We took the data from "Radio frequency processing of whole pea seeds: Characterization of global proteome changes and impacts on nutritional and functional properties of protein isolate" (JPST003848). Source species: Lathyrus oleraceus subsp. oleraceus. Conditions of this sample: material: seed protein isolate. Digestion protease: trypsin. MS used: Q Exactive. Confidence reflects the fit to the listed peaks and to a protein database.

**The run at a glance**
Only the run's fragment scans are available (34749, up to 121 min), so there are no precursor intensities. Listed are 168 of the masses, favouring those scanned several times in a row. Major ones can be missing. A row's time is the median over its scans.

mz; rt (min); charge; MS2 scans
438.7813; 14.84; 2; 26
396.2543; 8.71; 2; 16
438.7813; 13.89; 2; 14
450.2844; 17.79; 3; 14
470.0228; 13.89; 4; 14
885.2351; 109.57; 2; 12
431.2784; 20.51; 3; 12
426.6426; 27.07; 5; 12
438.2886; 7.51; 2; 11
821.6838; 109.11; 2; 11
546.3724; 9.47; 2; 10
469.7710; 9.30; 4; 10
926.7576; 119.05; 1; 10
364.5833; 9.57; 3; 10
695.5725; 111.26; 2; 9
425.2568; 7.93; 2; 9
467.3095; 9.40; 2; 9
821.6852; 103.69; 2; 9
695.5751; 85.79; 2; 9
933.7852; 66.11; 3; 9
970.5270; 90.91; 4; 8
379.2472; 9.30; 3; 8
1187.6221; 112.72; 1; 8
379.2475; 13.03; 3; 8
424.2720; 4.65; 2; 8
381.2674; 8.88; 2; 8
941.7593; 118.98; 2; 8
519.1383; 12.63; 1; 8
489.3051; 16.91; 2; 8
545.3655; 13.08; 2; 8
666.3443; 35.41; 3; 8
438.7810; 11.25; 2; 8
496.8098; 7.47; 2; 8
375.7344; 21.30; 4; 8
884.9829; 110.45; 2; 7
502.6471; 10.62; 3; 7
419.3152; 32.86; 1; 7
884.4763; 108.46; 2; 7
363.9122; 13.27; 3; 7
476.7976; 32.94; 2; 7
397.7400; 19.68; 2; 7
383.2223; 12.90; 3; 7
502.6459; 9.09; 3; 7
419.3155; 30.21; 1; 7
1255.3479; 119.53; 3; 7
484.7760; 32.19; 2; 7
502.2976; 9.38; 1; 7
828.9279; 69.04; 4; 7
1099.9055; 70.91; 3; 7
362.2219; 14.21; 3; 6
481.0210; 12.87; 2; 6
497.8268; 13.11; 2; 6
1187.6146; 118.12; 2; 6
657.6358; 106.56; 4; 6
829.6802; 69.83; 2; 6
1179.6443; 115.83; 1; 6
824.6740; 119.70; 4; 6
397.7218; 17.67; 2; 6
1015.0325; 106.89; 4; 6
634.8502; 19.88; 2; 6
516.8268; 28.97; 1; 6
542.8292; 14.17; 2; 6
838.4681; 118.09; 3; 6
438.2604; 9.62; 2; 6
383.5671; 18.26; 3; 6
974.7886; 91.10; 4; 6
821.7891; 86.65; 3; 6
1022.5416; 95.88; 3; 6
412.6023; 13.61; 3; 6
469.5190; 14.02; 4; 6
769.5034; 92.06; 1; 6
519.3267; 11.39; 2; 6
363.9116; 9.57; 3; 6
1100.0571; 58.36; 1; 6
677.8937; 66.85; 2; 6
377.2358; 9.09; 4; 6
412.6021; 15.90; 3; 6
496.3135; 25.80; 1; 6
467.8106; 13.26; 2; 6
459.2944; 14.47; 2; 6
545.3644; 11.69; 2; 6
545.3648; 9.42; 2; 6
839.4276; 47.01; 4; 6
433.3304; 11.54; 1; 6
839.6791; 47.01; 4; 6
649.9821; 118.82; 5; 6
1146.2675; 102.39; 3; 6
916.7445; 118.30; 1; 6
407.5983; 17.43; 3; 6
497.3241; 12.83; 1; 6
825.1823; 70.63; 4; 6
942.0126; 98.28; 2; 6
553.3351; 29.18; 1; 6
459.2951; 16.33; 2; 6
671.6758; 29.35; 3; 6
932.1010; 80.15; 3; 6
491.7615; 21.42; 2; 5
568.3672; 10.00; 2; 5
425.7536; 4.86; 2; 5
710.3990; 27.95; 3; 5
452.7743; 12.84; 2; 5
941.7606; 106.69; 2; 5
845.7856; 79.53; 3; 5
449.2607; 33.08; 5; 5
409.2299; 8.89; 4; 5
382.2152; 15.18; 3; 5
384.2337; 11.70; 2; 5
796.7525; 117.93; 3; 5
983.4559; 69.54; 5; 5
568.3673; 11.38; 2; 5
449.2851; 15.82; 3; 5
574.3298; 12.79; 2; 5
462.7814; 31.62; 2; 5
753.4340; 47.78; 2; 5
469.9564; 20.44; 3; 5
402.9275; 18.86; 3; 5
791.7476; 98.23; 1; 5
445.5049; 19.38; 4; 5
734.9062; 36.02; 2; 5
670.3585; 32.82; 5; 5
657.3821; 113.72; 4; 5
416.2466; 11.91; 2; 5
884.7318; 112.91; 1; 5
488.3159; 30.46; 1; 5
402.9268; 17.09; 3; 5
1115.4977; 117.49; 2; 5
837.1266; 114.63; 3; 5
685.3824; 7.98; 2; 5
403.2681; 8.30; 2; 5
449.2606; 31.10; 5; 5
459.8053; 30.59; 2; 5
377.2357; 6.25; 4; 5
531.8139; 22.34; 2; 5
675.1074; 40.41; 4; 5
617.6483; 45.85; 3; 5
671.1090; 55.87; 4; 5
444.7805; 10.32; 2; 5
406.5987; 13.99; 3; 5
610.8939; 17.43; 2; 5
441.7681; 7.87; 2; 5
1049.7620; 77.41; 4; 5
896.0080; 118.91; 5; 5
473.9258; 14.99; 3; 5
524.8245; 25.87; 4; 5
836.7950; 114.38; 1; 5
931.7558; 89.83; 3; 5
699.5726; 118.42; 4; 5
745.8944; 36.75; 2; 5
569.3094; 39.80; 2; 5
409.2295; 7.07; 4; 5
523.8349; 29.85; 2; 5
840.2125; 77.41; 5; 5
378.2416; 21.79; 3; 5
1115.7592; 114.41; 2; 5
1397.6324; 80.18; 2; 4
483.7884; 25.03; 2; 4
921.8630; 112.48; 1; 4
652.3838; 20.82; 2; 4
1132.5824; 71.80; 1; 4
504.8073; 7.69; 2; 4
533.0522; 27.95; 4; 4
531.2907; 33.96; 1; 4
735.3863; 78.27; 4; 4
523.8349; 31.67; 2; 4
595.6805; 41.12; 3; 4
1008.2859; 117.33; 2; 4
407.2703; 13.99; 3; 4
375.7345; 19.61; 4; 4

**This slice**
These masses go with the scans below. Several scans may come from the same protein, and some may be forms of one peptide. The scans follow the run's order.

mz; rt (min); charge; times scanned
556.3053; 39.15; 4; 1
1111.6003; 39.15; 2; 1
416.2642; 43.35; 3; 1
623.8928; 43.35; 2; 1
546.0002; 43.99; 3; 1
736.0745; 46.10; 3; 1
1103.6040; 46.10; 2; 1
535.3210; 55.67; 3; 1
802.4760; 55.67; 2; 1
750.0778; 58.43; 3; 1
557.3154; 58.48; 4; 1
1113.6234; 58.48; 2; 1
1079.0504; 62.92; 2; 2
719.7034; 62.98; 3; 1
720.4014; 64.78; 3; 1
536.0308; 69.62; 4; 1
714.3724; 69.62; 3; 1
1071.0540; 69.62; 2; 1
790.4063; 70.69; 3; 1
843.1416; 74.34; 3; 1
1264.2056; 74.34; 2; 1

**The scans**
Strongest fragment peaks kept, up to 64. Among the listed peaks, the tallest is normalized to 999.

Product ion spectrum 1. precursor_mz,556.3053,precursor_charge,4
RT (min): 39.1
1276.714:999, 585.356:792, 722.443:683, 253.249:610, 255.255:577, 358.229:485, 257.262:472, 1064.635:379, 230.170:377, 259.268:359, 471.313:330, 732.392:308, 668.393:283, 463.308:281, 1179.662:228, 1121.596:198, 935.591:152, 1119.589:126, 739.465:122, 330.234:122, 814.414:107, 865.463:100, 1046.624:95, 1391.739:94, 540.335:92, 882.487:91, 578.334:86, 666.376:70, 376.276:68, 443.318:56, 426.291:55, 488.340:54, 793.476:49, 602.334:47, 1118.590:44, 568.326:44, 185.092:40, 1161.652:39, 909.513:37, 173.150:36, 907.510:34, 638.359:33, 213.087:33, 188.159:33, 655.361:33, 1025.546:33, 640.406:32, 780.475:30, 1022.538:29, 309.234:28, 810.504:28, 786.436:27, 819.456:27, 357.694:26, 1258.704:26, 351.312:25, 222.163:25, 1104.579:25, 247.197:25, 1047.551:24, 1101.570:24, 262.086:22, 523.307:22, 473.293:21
Peak labels:
* 376.28 = y1
* 463.31 = y2
* 578.33 = y3
* 935.59 = y4
* 1064.64 = y5
* 1179.66 = y6
* 1276.71 = y7
* 1391.74 = y8
* 358.23 = b1
* 471.31 = b2
* 585.36 = b3
* 732.39 = b4
* 1046.62 = y5-H2O
* 1161.65 = y6-H2O
* 1258.70 = y7-H2O
* 568.33 = b3-NH3
* 668.39 = b4-CH4SO
* 882.49 = b6-CH4SO
* 330.23 = a1
* 443.32 = a2
* 185.09 = DP-CO internal
* 213.09 = DP internal
* 262.09 = NM(+15.99) internal
* 473.29 = K(+229.16)D internal
* 602.33 = DEK(+229.16) internal
* 814.41 = PDEK(+229.16)D internal
* 230.17 = cleaved tag
Candidate peptides:
- (+229.16)-QLNM(+15.99)VDPDEK(+229.16)DSK(+229.16): 0.99
Protein: thioredoxin-dependent peroxiredoxin (KIW84_072235, A0A9D4ZWX1)

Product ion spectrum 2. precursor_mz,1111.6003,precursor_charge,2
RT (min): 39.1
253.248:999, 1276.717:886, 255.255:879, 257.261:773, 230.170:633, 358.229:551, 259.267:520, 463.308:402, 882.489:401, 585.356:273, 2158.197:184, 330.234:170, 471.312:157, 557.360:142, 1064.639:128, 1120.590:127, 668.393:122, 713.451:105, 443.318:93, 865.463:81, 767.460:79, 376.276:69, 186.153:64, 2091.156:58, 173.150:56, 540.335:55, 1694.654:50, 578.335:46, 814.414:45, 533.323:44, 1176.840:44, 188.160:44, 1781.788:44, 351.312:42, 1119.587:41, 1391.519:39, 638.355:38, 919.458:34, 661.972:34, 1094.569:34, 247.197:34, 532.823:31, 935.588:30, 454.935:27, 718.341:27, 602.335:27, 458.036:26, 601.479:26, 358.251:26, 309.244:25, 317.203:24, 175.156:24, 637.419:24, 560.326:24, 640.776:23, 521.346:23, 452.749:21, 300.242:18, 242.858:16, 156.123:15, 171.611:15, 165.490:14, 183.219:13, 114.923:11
Same neutral mass as scan 1, at another charge and at about the same time. The peaks in common include scan 1's b2, b3, y1, y2, y3, y4, y5 and y7.
Peak labels:
* 376.28 = y1
* 463.31 = y2
* 578.34 = y3
* 935.59 = y4
* 1064.64 = y5
* 1276.72 = y7
* 358.23 = b1
* 471.31 = b2
* 585.36 = b3
* 560.33 = y3-H2O
* 668.39 = b4-CH4SO
* 767.46 = b5-CH4SO
* 882.49 = b6-CH4SO
* 1094.57 = b8-CH4SO
* 330.23 = a1
* 443.32 = a2
* 557.36 = a3
* 602.34 = DEK(+229.16) internal
* 814.41 = PDEK(+229.16)D internal
* 230.17 = cleaved tag
Candidate peptides:
- (+229.16)-QLNM(+15.99)VDPDEK(+229.16)DSK(+229.16): 0.99
Protein: thioredoxin-dependent peroxiredoxin (KIW84_072235, A0A9D4ZWX1)

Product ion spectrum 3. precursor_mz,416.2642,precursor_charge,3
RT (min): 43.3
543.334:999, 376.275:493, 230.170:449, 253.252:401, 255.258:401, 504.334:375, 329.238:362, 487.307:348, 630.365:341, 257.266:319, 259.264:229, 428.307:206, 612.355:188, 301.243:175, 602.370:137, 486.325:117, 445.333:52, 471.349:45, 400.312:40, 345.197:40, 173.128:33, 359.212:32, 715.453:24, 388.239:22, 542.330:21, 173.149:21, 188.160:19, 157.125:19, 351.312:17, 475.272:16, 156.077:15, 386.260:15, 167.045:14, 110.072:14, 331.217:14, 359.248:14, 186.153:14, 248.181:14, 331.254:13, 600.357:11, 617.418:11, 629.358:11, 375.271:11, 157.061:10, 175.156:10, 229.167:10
Peak labels:
* 376.28 = y1
* 504.33 = y2
* 617.42 = y3
* 329.24 = b1
* 428.31 = b2
* 543.33 = b3
* 630.37 = b4
* 359.25 = y1-NH3
* 486.33 = y2-H2O
* 487.31 = y2-NH3
* 612.36 = b4-H2O
* 301.24 = a1
* 400.31 = a2
* 602.37 = a4
* 230.17 = cleaved tag
Candidate peptides:
- (+229.16)-VVDSLQK(+229.16): 0.99
Protein: thioredoxin-dependent peroxiredoxin (KIW84_072235, A0A9D4ZWX1)

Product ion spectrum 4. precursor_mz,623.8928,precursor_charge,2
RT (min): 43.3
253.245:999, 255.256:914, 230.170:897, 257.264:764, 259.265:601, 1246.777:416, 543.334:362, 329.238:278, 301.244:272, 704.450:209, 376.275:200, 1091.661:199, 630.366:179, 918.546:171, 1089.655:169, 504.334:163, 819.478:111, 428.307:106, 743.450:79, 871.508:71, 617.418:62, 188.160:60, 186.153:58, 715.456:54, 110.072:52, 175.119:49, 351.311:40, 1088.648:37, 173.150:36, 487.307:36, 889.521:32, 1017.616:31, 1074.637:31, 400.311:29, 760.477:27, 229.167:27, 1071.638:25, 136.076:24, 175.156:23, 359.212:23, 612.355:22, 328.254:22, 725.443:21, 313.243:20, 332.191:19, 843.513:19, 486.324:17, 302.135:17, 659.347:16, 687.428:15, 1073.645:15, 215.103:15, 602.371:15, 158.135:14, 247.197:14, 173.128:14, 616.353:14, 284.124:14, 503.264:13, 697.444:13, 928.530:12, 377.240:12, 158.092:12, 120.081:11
The same neutral mass as scan 3, in a different charge state and at about the same time. Shared peaks include that scan's b1, b2, b3, b4, y1, y2 and y3.
Peak labels:
* 376.28 = y1
* 504.33 = y2
* 617.42 = y3
* 704.45 = y4
* 819.48 = y5
* 918.55 = y6
* 329.24 = b1
* 428.31 = b2
* 543.33 = b3
* 630.37 = b4
* 743.45 = b5
* 871.51 = b6
* 486.32 = y2-H2O
* 487.31 = y2-NH3
* 687.43 = y4-NH3
* 612.36 = b4-H2O
* 725.44 = b5-H2O
* 301.24 = a1
* 400.31 = a2
* 602.37 = a4
* 715.46 = a5
* 843.51 = a6
* 1246.78 = parent
* 284.12 = VDS-H2O internal
* 302.14 = VDS internal
* 230.17 = cleaved tag
Candidate peptides:
- (+229.16)-VVDSLQK(+229.16): 0.99
Protein: thioredoxin-dependent peroxiredoxin (KIW84_072235, A0A9D4ZWX1)

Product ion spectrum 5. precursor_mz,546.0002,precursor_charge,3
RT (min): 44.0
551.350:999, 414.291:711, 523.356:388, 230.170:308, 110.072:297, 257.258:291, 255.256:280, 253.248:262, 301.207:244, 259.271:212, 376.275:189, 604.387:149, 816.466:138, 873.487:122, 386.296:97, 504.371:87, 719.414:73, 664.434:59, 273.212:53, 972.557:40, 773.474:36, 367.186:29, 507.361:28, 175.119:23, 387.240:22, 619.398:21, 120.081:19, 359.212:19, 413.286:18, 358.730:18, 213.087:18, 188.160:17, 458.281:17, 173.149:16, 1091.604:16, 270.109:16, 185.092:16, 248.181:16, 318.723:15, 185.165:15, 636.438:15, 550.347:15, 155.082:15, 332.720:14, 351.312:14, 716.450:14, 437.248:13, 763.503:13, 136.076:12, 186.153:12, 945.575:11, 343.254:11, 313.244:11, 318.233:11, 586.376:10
Peak labels:
* 376.28 = y1
* 604.39 = y2
* 719.41 = y3
* 816.47 = y4
* 873.49 = y5
* 437.25 = y5²⁺
* 972.56 = y6
* 301.21 = b1
* 414.29 = b2
* 551.35 = b3
* 664.43 = b4
* 332.72 = b4²⁺
* 763.50 = b5
* 586.38 = y2-H2O
* 273.21 = a1
* 386.30 = a2
* 523.36 = a3
* 636.44 = a4
* 155.08 = GP internal
* 185.09 = PD-CO internal
* 213.09 = PD internal
* 270.11 = GPD internal
* 110.07 = imm. H
* 230.17 = cleaved tag
Candidate peptides:
- (+229.16)-ALHIVGPDK(+100.02)K(+229.16): 0.90
Protein: thioredoxin-dependent peroxiredoxin (KIW84_072235, A0A9D4ZWX1)

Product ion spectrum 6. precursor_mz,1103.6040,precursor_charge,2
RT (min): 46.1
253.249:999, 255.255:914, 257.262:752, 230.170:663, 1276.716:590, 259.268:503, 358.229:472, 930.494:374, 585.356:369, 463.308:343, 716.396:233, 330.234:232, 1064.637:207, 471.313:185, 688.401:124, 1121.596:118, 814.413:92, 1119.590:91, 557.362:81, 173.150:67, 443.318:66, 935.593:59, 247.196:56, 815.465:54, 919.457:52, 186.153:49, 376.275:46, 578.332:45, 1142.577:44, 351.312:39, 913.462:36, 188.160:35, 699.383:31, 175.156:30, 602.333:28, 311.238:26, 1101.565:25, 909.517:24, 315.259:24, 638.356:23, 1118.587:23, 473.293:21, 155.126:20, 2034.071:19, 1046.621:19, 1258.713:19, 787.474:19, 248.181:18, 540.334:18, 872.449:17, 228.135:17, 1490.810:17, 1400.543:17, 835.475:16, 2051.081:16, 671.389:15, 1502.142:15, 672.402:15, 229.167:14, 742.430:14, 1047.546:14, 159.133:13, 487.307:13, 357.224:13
Compared with scan 2, the neutral mass is about 15.99 Da lighter. Shared peaks include scan 2's b2, b3, y1, y2, y3, y4, y5 and y7.
Peak labels:
* 376.28 = y1
* 463.31 = y2
* 578.33 = y3
* 935.59 = y4
* 1064.64 = y5
* 1276.72 = y7
* 1490.81 = y9
* 358.23 = b1
* 471.31 = b2
* 585.36 = b3
* 716.40 = b4
* 815.47 = b5
* 930.49 = b6
* 1142.58 = b8
* 872.45 = b11²⁺
* 1046.62 = y5-H2O
* 1258.71 = y7-H2O
* 913.46 = b6-NH3
* 330.23 = a1
* 443.32 = a2
* 557.36 = a3
* 688.40 = a4
* 787.47 = a5
* 228.14 = LN internal
* 473.29 = K(+229.16)D internal
* 487.31 = EK(+229.16) internal
* 602.33 = DEK(+229.16) internal
* 699.38 = PDEK(+229.16) internal
* 814.41 = PDEK(+229.16)D internal
* 230.17 = cleaved tag
Candidate peptides:
- (+229.16)-QLNMVDPDEK(+229.16)DSK(+229.16): 0.99
Protein: thioredoxin-dependent peroxiredoxin (KIW84_072235, A0A9D4ZWX1)

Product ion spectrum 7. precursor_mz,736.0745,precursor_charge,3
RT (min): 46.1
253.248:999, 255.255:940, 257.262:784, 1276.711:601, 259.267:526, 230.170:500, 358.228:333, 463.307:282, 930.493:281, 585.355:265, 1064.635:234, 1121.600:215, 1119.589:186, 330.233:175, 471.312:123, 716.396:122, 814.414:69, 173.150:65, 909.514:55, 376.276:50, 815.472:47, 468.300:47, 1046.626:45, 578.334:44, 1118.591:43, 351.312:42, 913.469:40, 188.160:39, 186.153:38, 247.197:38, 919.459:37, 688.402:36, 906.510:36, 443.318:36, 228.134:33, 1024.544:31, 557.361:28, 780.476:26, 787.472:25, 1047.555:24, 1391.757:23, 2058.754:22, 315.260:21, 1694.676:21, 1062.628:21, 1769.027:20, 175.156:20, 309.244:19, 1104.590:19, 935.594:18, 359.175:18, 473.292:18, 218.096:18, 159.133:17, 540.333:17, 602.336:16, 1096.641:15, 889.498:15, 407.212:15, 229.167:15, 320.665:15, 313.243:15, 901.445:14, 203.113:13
The same neutral mass as scan 6, in a different charge state and at about the same time. The peaks in common include scan 6's b5, b6, y1, y2, y3, y4, y5 and y7.
Peak labels:
* 376.28 = y1
* 463.31 = y2
* 578.33 = y3
* 935.59 = y4
* 468.30 = y4²⁺
* 1064.64 = y5
* 1276.71 = y7
* 358.23 = b1
* 471.31 = b2
* 585.36 = b3
* 716.40 = b4
* 815.47 = b5
* 930.49 = b6
* 1046.63 = y5-H2O
* 913.47 = b6-NH3
* 330.23 = a1
* 443.32 = a2
* 557.36 = a3
* 688.40 = a4
* 787.47 = a5
* 359.18 = LNM internal
* 602.34 = DEK(+229.16) internal
* 814.41 = PDEK(+229.16)D internal
* 901.45 = PDEK(+229.16)DS internal
* 230.17 = cleaved tag
Candidate peptides:
- (+229.16)-QLNMVDPDEK(+229.16)DSK(+229.16): 0.99
Protein: thioredoxin-dependent peroxiredoxin (KIW84_072235, A0A9D4ZWX1)

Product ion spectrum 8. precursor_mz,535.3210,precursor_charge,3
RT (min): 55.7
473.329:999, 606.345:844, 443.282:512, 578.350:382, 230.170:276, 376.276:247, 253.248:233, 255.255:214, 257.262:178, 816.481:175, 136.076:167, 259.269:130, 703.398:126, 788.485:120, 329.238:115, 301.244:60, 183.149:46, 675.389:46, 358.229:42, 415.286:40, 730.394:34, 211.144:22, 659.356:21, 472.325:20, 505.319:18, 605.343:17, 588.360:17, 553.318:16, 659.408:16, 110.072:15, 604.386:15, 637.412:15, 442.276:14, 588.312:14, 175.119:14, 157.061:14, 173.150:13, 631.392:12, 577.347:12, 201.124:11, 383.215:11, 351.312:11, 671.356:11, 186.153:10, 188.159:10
Peak labels:
* 376.28 = y1
* 473.33 = y2
* 588.36 = y3
* 675.39 = y4
* 329.24 = b1
* 443.28 = b2
* 606.35 = b3
* 703.40 = b4
* 816.48 = b5
* 442.28 = y6-H2O²⁺
* 301.24 = a1
* 415.29 = a2
* 578.35 = a3
* 788.49 = a5
* 183.15 = PI-CO internal
* 201.12 = IS internal
* 211.14 = PI internal
* 136.08 = imm. Y
* 230.17 = cleaved tag
Candidate peptides:
- (+229.16)-VNYPIISDPK(+229.16): 0.99
Protein: thioredoxin-dependent peroxiredoxin (KIW84_072235, A0A9D4ZWX1)

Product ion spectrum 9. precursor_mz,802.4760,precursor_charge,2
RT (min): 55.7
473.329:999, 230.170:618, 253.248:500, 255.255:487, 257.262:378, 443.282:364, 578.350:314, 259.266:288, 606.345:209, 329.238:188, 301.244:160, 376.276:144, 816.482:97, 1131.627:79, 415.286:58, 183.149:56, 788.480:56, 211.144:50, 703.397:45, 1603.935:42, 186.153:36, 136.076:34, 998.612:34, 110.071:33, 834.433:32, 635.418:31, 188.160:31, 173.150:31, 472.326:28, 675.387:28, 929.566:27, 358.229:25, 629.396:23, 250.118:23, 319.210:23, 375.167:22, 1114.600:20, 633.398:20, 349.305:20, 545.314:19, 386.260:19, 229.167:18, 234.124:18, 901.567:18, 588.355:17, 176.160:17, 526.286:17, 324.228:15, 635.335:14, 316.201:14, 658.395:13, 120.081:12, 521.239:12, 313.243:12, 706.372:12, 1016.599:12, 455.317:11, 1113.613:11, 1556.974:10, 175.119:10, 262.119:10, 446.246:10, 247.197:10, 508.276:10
Same neutral mass as scan 8, at another charge and at about the same time. Shared peaks include scan 8's b2, b3, b4, b5, y1, y2, y3 and y4.
Peak labels:
* 376.28 = y1
* 473.33 = y2
* 588.36 = y3
* 675.39 = y4
* 998.61 = y7
* 329.24 = b1
* 443.28 = b2
* 606.35 = b3
* 703.40 = b4
* 816.48 = b5
* 929.57 = b6
* 1016.60 = b7
* 1131.63 = b8
* 455.32 = y2-H2O
* 1113.61 = b8-H2O
* 1114.60 = b8-NH3
* 301.24 = a1
* 415.29 = a2
* 578.35 = a3
* 901.57 = a6
* 183.15 = PI-CO internal
* 211.14 = PI internal
* 324.23 = PII internal
* 375.17 = NYP internal
* 526.29 = PIISD internal
* 136.08 = imm. Y
* 230.17 = cleaved tag
Candidate peptides:
- (+229.16)-VNYPIISDPK(+229.16): 0.99
Protein: thioredoxin-dependent peroxiredoxin (KIW84_072235, A0A9D4ZWX1)

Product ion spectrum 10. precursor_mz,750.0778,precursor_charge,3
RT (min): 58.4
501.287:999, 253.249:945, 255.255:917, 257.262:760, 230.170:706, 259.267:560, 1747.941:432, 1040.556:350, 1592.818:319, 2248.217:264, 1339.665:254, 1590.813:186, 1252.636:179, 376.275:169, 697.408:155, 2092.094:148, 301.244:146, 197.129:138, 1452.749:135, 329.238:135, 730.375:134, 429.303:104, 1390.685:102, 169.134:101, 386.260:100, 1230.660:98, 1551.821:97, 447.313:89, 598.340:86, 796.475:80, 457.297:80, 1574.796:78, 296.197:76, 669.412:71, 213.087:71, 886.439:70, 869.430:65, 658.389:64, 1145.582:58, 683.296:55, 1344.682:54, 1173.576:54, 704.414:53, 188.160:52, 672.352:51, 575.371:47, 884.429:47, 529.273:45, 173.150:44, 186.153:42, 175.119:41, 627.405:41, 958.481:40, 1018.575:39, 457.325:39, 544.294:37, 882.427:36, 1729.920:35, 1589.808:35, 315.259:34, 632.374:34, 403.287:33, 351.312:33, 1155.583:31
Peak labels:
* 376.28 = y1
* 447.31 = y2
* 575.37 = y3
* 704.41 = y4
* 1018.58 = y7
* 1155.58 = y8
* 1252.64 = y9
* 1339.67 = y10
* 1452.75 = y11
* 1551.82 = y12
* 1747.94 = y14
* 329.24 = b1
* 386.26 = b2
* 501.29 = b3
* 598.34 = b4
* 697.41 = b5
* 796.48 = b6
* 1230.66 = b10
* 429.30 = y2-H2O
* 1729.92 = y14-H2O
* 301.24 = a1
* 669.41 = a5
* 2248.22 = parent
* 296.20 = PVV internal
* 230.17 = cleaved tag
Candidate peptides:
- (+229.16)-VGDPVVISPDVTNEQAK(+229.16) with a sodium ion in place of a proton (+21.982 Da) (unlocalised): 0.90
Protein: thioredoxin-dependent peroxiredoxin (KIW84_072235, A0A9D4ZWX1)

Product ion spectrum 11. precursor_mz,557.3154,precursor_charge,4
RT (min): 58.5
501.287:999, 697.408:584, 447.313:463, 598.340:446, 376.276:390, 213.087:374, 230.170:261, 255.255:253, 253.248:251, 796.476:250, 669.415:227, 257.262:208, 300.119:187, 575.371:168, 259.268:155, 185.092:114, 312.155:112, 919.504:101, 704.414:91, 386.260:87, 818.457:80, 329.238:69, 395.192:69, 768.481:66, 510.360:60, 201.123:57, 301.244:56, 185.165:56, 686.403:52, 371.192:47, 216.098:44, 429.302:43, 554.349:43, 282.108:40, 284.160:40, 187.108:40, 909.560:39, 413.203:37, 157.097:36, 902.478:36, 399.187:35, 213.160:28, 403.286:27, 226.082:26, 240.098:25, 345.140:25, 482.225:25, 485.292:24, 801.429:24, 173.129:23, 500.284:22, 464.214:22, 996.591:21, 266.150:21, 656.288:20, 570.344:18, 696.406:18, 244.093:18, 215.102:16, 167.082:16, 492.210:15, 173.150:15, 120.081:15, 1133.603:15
Against scan 10, the neutral mass is about 21.98 Da lighter. Recurring here: scan 10's b3, b4, b5, b6, y1, y2, y3 and y4. Moved by the same mass: scan 10's y8 to 1133.60.
Peak labels:
* 376.28 = y1
* 447.31 = y2
* 575.37 = y3
* 704.41 = y4
* 818.46 = y5
* 919.50 = y6
* 1133.60 = y8
* 329.24 = b1
* 386.26 = b2
* 501.29 = b3
* 598.34 = b4
* 697.41 = b5
* 796.48 = b6
* 909.56 = b7
* 996.59 = b8
* 429.30 = y2-H2O
* 686.40 = y4-H2O
* 801.43 = y5-NH3
* 902.48 = y6-NH3
* 301.24 = a1
* 570.34 = a4
* 669.42 = a5
* 768.48 = a6
* 157.10 = SP-CO internal
* 167.08 = SP-H2O internal
* 173.13 = IS-CO internal
* 185.09 = SP internal
* 185.17 = VI-CO internal
* 187.11 = DV-CO internal
* 201.12 = IS internal
* 213.09 = DP internal
* 213.16 = VI internal
* 215.10 = DV internal
* 216.10 = TN internal
* 226.08 = NE-H2O internal
* 244.09 = NE internal
* 282.11 = SPD-H2O internal
* 300.12 = SPD internal
* 312.16 = DPV internal
* 345.14 = TNE internal
* 399.19 = SPDV internal
* 413.20 = ISPD internal
* 656.29 = PDVTNE internal
* 230.17 = cleaved tag
Candidate peptides:
- (+229.16)-VGDPVVISPDVTNEQAK(+229.16): 0.99
Protein: thioredoxin-dependent peroxiredoxin (KIW84_072235, A0A9D4ZWX1)

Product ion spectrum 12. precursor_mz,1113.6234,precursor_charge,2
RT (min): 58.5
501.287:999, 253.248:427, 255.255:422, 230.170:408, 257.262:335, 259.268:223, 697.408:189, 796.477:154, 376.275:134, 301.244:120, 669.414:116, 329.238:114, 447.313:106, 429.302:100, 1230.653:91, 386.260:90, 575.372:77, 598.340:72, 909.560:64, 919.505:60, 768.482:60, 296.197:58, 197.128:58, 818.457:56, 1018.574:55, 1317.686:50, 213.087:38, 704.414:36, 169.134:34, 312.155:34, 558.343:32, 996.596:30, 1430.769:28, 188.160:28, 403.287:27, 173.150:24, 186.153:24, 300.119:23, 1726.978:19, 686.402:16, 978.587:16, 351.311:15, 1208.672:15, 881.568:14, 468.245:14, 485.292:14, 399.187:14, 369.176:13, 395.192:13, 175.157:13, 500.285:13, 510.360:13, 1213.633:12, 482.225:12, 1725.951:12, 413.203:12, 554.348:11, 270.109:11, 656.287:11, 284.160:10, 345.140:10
The same neutral mass as scan 11, at another charge and at about the same time. The peaks in common include scan 11's b7, b8, y1, y2, y3, y4, y5 and y6.
Peak labels:
* 376.28 = y1
* 447.31 = y2
* 575.37 = y3
* 704.41 = y4
* 818.46 = y5
* 919.51 = y6
* 1018.57 = y7
* 1230.65 = y9
* 1317.69 = y10
* 1430.77 = y11
* 1725.95 = y14
* 329.24 = b1
* 386.26 = b2
* 501.29 = b3
* 598.34 = b4
* 697.41 = b5
* 796.48 = b6
* 909.56 = b7
* 996.60 = b8
* 1208.67 = b10
* 429.30 = y2-H2O
* 558.34 = y3-NH3
* 686.40 = y4-H2O
* 1213.63 = y9-NH3
* 978.59 = b8-H2O
* 301.24 = a1
* 669.41 = a5
* 768.48 = a6
* 881.57 = a7
* 169.13 = PV-CO internal
* 197.13 = PV internal
* 213.09 = DP internal
* 270.11 = GDP internal
* 296.20 = PVV internal
* 300.12 = SPD internal
* 312.16 = DPV internal
* 345.14 = TNE internal
* 369.18 = GDPV internal
* 399.19 = SPDV internal
* 413.20 = ISPD internal
* 656.29 = PDVTNE internal
* 230.17 = cleaved tag
Candidate peptides:
- (+229.16)-VGDPVVISPDVTNEQAK(+229.16): 0.99
Protein: thioredoxin-dependent peroxiredoxin (KIW84_072235, A0A9D4ZWX1)

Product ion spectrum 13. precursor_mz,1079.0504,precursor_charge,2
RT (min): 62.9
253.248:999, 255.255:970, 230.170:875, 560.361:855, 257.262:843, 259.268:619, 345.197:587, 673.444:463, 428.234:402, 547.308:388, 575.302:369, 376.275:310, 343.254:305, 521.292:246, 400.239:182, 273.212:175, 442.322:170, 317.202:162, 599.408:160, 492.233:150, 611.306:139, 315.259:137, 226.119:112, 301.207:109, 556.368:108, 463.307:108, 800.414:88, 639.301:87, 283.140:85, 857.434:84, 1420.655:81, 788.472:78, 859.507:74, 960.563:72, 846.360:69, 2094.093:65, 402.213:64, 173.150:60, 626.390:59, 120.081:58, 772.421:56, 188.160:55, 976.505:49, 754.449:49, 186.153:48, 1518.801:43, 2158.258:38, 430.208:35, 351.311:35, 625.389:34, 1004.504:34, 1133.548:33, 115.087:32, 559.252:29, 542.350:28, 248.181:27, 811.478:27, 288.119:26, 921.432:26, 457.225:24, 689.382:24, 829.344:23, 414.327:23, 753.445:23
Peak labels:
* 376.28 = y1
* 463.31 = y2
* 560.36 = y3
* 673.44 = y4
* 788.47 = y5
* 859.51 = y6
* 960.56 = y7
* 1518.80 = y12
* 345.20 = b1
* 492.23 = b2
* 639.30 = b3
* 921.43 = b6
* 542.35 = y3-H2O
* 428.23 = b2-CH4SO
* 575.30 = b3-CH4SO
* 800.41 = b5-CH4SO
* 857.43 = b6-CH4SO
* 1004.50 = b7-CH4SO
* 1133.55 = b8-CH4SO
* 1420.66 = b11-CH4SO
* 317.20 = a1
* 611.31 = a3
* 283.14 = PQG internal
* 288.12 = TAD internal
* 430.21 = FPQG internal
* 559.25 = PQGFE internal
* 120.08 = imm. F
* 230.17 = cleaved tag
Candidate peptides:
- (+229.16)-DM(+15.99)FPQGFETADLPSK(+229.16): 0.99
Protein: thioredoxin-dependent peroxiredoxin (KIW84_072235, A0A9D4ZWX1)

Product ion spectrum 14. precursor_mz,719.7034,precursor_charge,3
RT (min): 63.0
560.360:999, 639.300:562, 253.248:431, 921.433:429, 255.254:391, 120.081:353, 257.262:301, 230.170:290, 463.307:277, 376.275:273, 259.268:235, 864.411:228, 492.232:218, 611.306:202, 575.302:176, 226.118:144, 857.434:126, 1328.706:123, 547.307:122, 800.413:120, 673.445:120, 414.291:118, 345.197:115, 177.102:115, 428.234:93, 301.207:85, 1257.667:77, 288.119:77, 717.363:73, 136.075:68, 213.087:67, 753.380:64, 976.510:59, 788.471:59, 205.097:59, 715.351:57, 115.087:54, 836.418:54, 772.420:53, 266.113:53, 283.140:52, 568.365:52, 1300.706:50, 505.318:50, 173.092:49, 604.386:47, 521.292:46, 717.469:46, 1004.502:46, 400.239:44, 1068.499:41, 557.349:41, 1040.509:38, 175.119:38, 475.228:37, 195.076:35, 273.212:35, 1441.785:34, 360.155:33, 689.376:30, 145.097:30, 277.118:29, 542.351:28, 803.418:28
Same neutral mass as scan 13, in a different charge state and at about the same time. Recurring here: scan 13's b2, b3, b6, y1, y2, y3, y4 and y5.
Peak labels:
* 376.28 = y1
* 463.31 = y2
* 560.36 = y3
* 673.45 = y4
* 788.47 = y5
* 345.20 = b1
* 492.23 = b2
* 639.30 = b3
* 864.41 = b5
* 921.43 = b6
* 1068.50 = b7
* 542.35 = y3-H2O
* 428.23 = b2-CH4SO
* 575.30 = b3-CH4SO
* 800.41 = b5-CH4SO
* 857.43 = b6-CH4SO
* 1004.50 = b7-CH4SO
* 611.31 = a3
* 836.42 = a5
* 1040.51 = a7
* 145.10 = TA-CO internal
* 173.09 = TA internal
* 177.10 = GF-CO internal
* 205.10 = GF internal
* 226.12 = PQ internal
* 277.12 = FE internal
* 283.14 = PQG internal
* 288.12 = TAD internal
* 120.08 = imm. F
* 230.17 = cleaved tag
Candidate peptides:
- (+229.16)-DM(+15.99)FPQGFETADLPSK(+229.16): 0.99
Protein: thioredoxin-dependent peroxiredoxin (KIW84_072235, A0A9D4ZWX1)

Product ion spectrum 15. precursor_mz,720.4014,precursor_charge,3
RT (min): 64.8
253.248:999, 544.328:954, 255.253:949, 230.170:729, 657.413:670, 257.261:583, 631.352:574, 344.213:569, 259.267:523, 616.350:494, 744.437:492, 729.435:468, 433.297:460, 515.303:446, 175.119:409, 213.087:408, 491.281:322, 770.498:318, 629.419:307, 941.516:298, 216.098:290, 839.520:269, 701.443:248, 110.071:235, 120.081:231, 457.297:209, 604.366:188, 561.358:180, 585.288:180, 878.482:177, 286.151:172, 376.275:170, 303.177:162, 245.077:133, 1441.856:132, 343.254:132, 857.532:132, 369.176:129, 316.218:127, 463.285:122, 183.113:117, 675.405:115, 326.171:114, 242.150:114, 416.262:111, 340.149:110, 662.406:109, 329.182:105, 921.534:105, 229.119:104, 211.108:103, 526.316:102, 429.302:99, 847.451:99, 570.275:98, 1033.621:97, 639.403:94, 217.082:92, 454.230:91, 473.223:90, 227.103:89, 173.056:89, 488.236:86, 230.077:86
Peak labels:
* 376.28 = y1
* 433.30 = y2
* 561.36 = y3
* 662.41 = y4
* 878.48 = y6
* 343.25 = b1
* 515.30 = b3
* 616.35 = b4
* 729.44 = b5
* 941.52 = b7
* 544.33 = y3-NH3
* 701.44 = a5
* 326.17 = IPD internal
* 454.23 = PDLQ internal
* 230.17 = cleaved tag
Candidate peptides:
- (+229.16)-IGDTIPDLQVDTTQGK(+229.16): 0.99
Protein: thioredoxin-dependent peroxiredoxin (KIW84_072235, A0A9D4ZWX1)

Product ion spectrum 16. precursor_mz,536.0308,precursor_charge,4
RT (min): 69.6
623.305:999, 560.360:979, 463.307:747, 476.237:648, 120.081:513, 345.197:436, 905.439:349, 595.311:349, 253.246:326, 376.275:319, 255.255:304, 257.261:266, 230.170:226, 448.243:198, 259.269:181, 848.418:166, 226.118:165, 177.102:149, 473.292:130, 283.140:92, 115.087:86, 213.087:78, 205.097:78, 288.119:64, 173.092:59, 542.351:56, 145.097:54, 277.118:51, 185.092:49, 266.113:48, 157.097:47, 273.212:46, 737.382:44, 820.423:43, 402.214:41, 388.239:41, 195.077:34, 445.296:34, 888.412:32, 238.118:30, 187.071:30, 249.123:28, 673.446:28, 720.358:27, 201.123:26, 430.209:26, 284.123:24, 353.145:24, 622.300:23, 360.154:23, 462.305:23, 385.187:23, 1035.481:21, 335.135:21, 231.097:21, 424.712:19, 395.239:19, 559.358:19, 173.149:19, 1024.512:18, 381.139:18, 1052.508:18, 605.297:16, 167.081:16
Relative to scan 13, the neutral mass is about 15.99 Da lighter. The peaks in common include scan 13's b1, y1, y2, y3 and y4. Shifted by that mass: scan 13's b2 to 476.24, b3 to 623.31, b6 to 905.44.
Peak labels:
* 376.28 = y1
* 463.31 = y2
* 560.36 = y3
* 673.45 = y4
* 345.20 = b1
* 476.24 = b2
* 623.31 = b3
* 720.36 = b4
* 848.42 = b5
* 905.44 = b6
* 1052.51 = b7
* 445.30 = y2-H2O
* 542.35 = y3-H2O
* 605.30 = b3-H2O
* 888.41 = b6-NH3
* 1035.48 = b7-NH3
* 448.24 = a2
* 595.31 = a3
* 820.42 = a5
* 1024.51 = a7
* 145.10 = TA-CO internal
* 157.10 = PS-CO internal
* 167.08 = PS-H2O internal
* 173.09 = TA internal
* 177.10 = GF-CO internal
* 185.09 = PS internal
* 187.07 = AD internal
* 205.10 = GF internal
* 213.09 = ET-H2O internal
* 226.12 = PQ internal
* 231.10 = ET internal
* 249.12 = FE-CO internal
* 277.12 = FE internal
* 283.14 = PQG internal
* 288.12 = TAD internal
* 430.21 = FPQG internal
* 120.08 = imm. F
* 230.17 = cleaved tag
Candidate peptides:
- (+229.16)-DMFPQGFETADLPSK(+229.16): 0.99
Protein: thioredoxin-dependent peroxiredoxin (KIW84_072235, A0A9D4ZWX1)

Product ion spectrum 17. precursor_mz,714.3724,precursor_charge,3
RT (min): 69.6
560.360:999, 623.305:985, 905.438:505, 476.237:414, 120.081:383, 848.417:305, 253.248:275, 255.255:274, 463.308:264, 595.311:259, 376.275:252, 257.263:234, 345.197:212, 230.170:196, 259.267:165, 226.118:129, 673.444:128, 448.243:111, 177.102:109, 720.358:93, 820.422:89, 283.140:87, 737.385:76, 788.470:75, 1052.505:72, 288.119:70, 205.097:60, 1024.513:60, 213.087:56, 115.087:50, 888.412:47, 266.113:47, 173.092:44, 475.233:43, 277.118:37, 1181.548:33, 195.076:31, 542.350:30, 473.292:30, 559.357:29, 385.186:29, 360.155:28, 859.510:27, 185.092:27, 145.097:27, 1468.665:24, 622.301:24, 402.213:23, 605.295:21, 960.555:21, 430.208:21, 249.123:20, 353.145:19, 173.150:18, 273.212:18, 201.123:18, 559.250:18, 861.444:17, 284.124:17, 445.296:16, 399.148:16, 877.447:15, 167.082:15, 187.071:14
The same neutral mass as scan 16, at another charge and at about the same time. Shared peaks include that scan's b4, b5, b6, b7, y1, y2, y3 and y4.
Peak labels:
* 376.28 = y1
* 463.31 = y2
* 560.36 = y3
* 673.44 = y4
* 788.47 = y5
* 859.51 = y6
* 960.56 = y7
* 345.20 = b1
* 476.24 = b2
* 623.31 = b3
* 720.36 = b4
* 848.42 = b5
* 905.44 = b6
* 1052.51 = b7
* 1181.55 = b8
* 1468.67 = b11
* 445.30 = y2-H2O
* 542.35 = y3-H2O
* 605.30 = b3-H2O
* 888.41 = b6-NH3
* 448.24 = a2
* 595.31 = a3
* 820.42 = a5
* 877.45 = a6
* 1024.51 = a7
* 145.10 = TA-CO internal
* 167.08 = PS-H2O internal
* 173.09 = TA internal
* 177.10 = GF-CO internal
* 185.09 = PS internal
* 187.07 = AD internal
* 205.10 = GF internal
* 226.12 = PQ internal
* 249.12 = FE-CO internal
* 277.12 = FE internal
* 283.14 = PQG internal
* 288.12 = TAD internal
* 430.21 = FPQG internal
* 559.25 = PQGFE internal
* 120.08 = imm. F
* 230.17 = cleaved tag
Candidate peptides:
- (+229.16)-DMFPQGFETADLPSK(+229.16): 0.99
Protein: thioredoxin-dependent peroxiredoxin (KIW84_072235, A0A9D4ZWX1)

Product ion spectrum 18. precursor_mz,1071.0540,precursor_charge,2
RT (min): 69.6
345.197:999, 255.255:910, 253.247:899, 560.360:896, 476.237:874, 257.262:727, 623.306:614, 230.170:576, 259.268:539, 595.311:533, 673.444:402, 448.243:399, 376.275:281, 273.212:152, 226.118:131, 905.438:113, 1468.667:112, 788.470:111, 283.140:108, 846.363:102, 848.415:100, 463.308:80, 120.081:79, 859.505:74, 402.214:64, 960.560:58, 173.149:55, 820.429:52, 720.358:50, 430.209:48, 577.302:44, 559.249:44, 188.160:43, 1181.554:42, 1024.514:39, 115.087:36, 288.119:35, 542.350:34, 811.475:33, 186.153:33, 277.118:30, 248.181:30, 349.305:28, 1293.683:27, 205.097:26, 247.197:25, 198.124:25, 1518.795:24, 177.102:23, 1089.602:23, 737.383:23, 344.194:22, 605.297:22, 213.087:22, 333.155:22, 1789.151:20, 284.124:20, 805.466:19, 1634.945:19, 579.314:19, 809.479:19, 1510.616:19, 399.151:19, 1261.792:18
The same neutral mass as scan 16, at another charge and at about the same time. Shared peaks include scan 16's b3, b4, b5, b6, y1, y2, y3 and y4.
Peak labels:
* 376.28 = y1
* 463.31 = y2
* 560.36 = y3
* 673.44 = y4
* 788.47 = y5
* 859.51 = y6
* 960.56 = y7
* 1089.60 = y8
* 1293.68 = y10
* 1518.80 = y12
* 345.20 = b1
* 476.24 = b2
* 623.31 = b3
* 720.36 = b4
* 848.42 = b5
* 905.44 = b6
* 1181.55 = b8
* 1468.67 = b11
* 542.35 = y3-H2O
* 605.30 = b3-H2O
* 448.24 = a2
* 595.31 = a3
* 177.10 = GF-CO internal
* 198.12 = PQ-CO internal
* 205.10 = GF internal
* 226.12 = PQ internal
* 277.12 = FE internal
* 283.14 = PQG internal
* 288.12 = TAD internal
* 333.16 = QGF internal
* 430.21 = FPQG internal
* 559.25 = PQGFE internal
* 120.08 = imm. F
* 230.17 = cleaved tag
Candidate peptides:
- (+229.16)-DMFPQGFETADLPSK(+229.16): 0.99
Protein: thioredoxin-dependent peroxiredoxin (KIW84_072235, A0A9D4ZWX1)

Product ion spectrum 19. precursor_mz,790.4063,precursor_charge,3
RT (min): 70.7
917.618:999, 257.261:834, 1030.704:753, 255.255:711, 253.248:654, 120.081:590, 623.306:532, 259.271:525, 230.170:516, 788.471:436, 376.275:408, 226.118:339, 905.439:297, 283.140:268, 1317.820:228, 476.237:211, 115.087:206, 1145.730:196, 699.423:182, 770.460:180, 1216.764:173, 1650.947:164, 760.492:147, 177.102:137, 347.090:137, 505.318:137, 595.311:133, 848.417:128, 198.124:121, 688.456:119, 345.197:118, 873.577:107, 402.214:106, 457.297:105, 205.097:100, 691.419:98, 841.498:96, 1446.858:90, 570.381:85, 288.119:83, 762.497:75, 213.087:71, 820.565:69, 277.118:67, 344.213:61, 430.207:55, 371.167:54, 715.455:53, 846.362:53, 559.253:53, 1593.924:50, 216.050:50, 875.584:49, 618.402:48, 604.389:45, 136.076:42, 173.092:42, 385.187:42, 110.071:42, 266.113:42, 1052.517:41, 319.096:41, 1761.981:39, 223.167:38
Compared with scan 17, this peptide measures about 228.10 Da heavier. Shared peaks include that scan's b1, b2, b3, b5, b6, b7 and y1. Shifted by that mass: scan 17's y2 to 691.42 (y3 here), y3 to 788.47 (y4 here).
Peak labels:
* 376.28 = y1
* 604.39 = y2
* 691.42 = y3
* 788.47 = y4
* 345.20 = b1
* 476.24 = b2
* 623.31 = b3
* 848.42 = b5
* 905.44 = b6
* 1052.52 = b7
* 770.46 = y4-H2O
* 595.31 = a3
* 283.14 = PQG internal
* 288.12 = TAD internal
* 430.21 = FPQG internal
* 559.25 = PQGFE internal
* 120.08 = imm. F
* 230.17 = cleaved tag
Candidate peptides:
- (+229.16)-DMFPQGFETADLPSK(+100.02)K(+229.16): 0.90
Protein: thioredoxin-dependent peroxiredoxin (KIW84_072235, A0A9D4ZWX1)

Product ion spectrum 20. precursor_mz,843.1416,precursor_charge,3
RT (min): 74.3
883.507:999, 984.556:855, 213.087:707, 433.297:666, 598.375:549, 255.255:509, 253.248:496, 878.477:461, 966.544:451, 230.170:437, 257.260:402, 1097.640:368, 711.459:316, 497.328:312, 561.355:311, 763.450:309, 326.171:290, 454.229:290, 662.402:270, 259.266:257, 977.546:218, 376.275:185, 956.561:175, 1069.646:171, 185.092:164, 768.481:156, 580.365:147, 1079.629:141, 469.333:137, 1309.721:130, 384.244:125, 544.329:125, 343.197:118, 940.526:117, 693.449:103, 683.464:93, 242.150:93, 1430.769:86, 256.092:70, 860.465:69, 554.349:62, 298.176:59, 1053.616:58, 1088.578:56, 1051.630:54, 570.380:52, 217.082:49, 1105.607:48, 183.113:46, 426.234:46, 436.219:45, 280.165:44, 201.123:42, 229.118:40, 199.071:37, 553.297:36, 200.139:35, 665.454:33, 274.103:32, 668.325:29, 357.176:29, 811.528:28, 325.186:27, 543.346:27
Against scan 15, the neutral mass is about 368.22 Da heavier. Shared peaks include that scan's y1, y2, y3, y4 and y6. Shifted by that mass: scan 15's b1 to 711.46 (b5 here), b3 to 883.51 (b7 here), b4 to 984.56 (b8 here), b5 to 1097.64 (b9 here), b7 to 1309.72 (b11 here).
Peak labels:
* 376.28 = y1
* 433.30 = y2
* 561.36 = y3
* 662.40 = y4
* 763.45 = y5
* 878.48 = y6
* 977.55 = y7
* 1105.61 = y8
* 1430.77 = y11
* 384.24 = b2
* 497.33 = b3
* 598.38 = b4
* 711.46 = b5
* 768.48 = b6
* 883.51 = b7
* 984.56 = b8
* 1097.64 = b9
* 1309.72 = b11
* 543.35 = y3-H2O
* 544.33 = y3-NH3
* 860.47 = y6-H2O
* 1088.58 = y8-NH3
* 580.37 = b4-H2O
* 693.45 = b5-H2O
* 966.54 = b8-H2O
* 1079.63 = b9-H2O
* 469.33 = a3
* 570.38 = a4
* 683.46 = a5
* 956.56 = a8
* 1069.65 = a9
* 185.09 = PD-CO internal
* 199.07 = DT-H2O internal
* 201.12 = DL-CO internal
* 213.09 = PD internal
* 217.08 = DT internal
* 229.12 = DL internal
* 242.15 = LQ internal
* 256.09 = GDT-H2O internal
* 274.10 = GDT internal
* 326.17 = IPD internal
* 357.18 = DLQ internal
* 454.23 = PDLQ internal
* 553.30 = PDLQV internal
* 668.33 = PDLQVD internal
* 230.17 = cleaved tag
Candidate peptides:
- (+229.16)-PGLTIGDTIPDLQVDTTQGK(+229.16): 0.99
Protein: thioredoxin-dependent peroxiredoxin (KIW84_072235, A0A9D4ZWX1)

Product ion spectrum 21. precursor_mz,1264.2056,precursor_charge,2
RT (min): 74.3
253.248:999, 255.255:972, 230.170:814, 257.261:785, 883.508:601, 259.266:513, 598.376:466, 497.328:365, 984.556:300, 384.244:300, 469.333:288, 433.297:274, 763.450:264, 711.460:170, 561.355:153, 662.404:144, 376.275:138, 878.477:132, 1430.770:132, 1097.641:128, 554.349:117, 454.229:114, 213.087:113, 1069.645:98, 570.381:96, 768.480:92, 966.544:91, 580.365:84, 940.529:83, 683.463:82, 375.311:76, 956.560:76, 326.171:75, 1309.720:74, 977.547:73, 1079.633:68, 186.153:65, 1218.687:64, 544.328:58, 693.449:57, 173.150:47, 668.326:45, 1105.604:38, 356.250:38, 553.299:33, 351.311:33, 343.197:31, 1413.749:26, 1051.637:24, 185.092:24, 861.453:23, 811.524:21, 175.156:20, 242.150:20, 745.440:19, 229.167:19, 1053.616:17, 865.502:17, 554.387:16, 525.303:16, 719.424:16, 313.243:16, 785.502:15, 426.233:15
The same neutral mass as scan 20, at another charge and at about the same time. The peaks in common include that scan's y2, y3, y4, y5, y6, y7, y8 and y11.
Peak labels:
* 376.28 = y1
* 433.30 = y2
* 561.36 = y3
* 662.40 = y4
* 763.45 = y5
* 878.48 = y6
* 977.55 = y7
* 1105.60 = y8
* 1218.69 = y9
* 1430.77 = y11
* 384.24 = b2
* 497.33 = b3
* 598.38 = b4
* 711.46 = b5
* 768.48 = b6
* 883.51 = b7
* 984.56 = b8
* 1097.64 = b9
* 1309.72 = b11
* 544.33 = y3-NH3
* 745.44 = y5-H2O
* 861.45 = y6-NH3
* 1413.75 = y11-NH3
* 580.37 = b4-H2O
* 693.45 = b5-H2O
* 865.50 = b7-H2O
* 966.54 = b8-H2O
* 1079.63 = b9-H2O
* 356.25 = a2
* 469.33 = a3
* 570.38 = a4
* 683.46 = a5
* 956.56 = a8
* 1069.65 = a9
* 185.09 = PD-CO internal
* 213.09 = PD internal
* 242.15 = LQ internal
* 326.17 = IPD internal
* 454.23 = PDLQ internal
* 553.30 = PDLQV internal
* 668.33 = PDLQVD internal
* 230.17 = cleaved tag
Candidate peptides:
- (+229.16)-PGLTIGDTIPDLQVDTTQGK(+229.16): 0.98
Protein: thioredoxin-dependent peroxiredoxin (KIW84_072235, A0A9D4ZWX1)

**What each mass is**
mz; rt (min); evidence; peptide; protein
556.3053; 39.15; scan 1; (+229.16)-QLNM(+15.99)VDPDEK(+229.16)DSK(+229.16); thioredoxin-dependent peroxiredoxin (A0A9D4ZWX1)
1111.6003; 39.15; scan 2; (+229.16)-QLNM(+15.99)VDPDEK(+229.16)DSK(+229.16); thioredoxin-dependent peroxiredoxin (A0A9D4ZWX1)
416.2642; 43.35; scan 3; (+229.16)-VVDSLQK(+229.16); thioredoxin-dependent peroxiredoxin (A0A9D4ZWX1)
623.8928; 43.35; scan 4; (+229.16)-VVDSLQK(+229.16); thioredoxin-dependent peroxiredoxin (A0A9D4ZWX1)
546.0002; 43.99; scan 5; (+229.16)-ALHIVGPDK(+100.02)K(+229.16); thioredoxin-dependent peroxiredoxin (A0A9D4ZWX1)
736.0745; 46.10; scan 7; (+229.16)-QLNMVDPDEK(+229.16)DSK(+229.16); thioredoxin-dependent peroxiredoxin (A0A9D4ZWX1)
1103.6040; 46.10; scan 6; (+229.16)-QLNMVDPDEK(+229.16)DSK(+229.16); thioredoxin-dependent peroxiredoxin (A0A9D4ZWX1)
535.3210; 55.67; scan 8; (+229.16)-VNYPIISDPK(+229.16); thioredoxin-dependent peroxiredoxin (A0A9D4ZWX1)
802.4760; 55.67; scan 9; (+229.16)-VNYPIISDPK(+229.16); thioredoxin-dependent peroxiredoxin (A0A9D4ZWX1)
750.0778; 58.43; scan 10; (+229.16)-VGDPVVISPDVTNEQAK(+229.16) plus a sodium ion in place of a proton (+21.982 Da), site not determined; thioredoxin-dependent peroxiredoxin (A0A9D4ZWX1)
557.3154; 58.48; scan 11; (+229.16)-VGDPVVISPDVTNEQAK(+229.16); thioredoxin-dependent peroxiredoxin (A0A9D4ZWX1)
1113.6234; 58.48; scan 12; (+229.16)-VGDPVVISPDVTNEQAK(+229.16); thioredoxin-dependent peroxiredoxin (A0A9D4ZWX1)
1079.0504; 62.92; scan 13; (+229.16)-DM(+15.99)FPQGFETADLPSK(+229.16); thioredoxin-dependent peroxiredoxin (A0A9D4ZWX1)
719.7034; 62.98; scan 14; (+229.16)-DM(+15.99)FPQGFETADLPSK(+229.16); thioredoxin-dependent peroxiredoxin (A0A9D4ZWX1)
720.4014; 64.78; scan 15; (+229.16)-IGDTIPDLQVDTTQGK(+229.16); thioredoxin-dependent peroxiredoxin (A0A9D4ZWX1)
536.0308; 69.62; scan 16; (+229.16)-DMFPQGFETADLPSK(+229.16); thioredoxin-dependent peroxiredoxin (A0A9D4ZWX1)
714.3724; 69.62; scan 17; (+229.16)-DMFPQGFETADLPSK(+229.16); thioredoxin-dependent peroxiredoxin (A0A9D4ZWX1)
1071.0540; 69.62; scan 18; (+229.16)-DMFPQGFETADLPSK(+229.16); thioredoxin-dependent peroxiredoxin (A0A9D4ZWX1)
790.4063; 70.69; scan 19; (+229.16)-DMFPQGFETADLPSK(+100.02)K(+229.16); thioredoxin-dependent peroxiredoxin (A0A9D4ZWX1)
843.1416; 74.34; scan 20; (+229.16)-PGLTIGDTIPDLQVDTTQGK(+229.16); thioredoxin-dependent peroxiredoxin (A0A9D4ZWX1)
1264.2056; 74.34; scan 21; (+229.16)-PGLTIGDTIPDLQVDTTQGK(+229.16); thioredoxin-dependent peroxiredoxin (A0A9D4ZWX1)

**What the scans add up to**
- Scans 1, 2, 3, 4, 5, 6, 7, 8, 9, 10, 11, 12, 13, 14, 15, 16, 17, 18, 19, 20 and 21: 9 peptides of thioredoxin-dependent peroxiredoxin (KIW84_072235, A0A9D4ZWX1). These scans cover residues 12-31, 104-113, 119-131, 138-147, 168-174 and 188-220 of its 228 residues.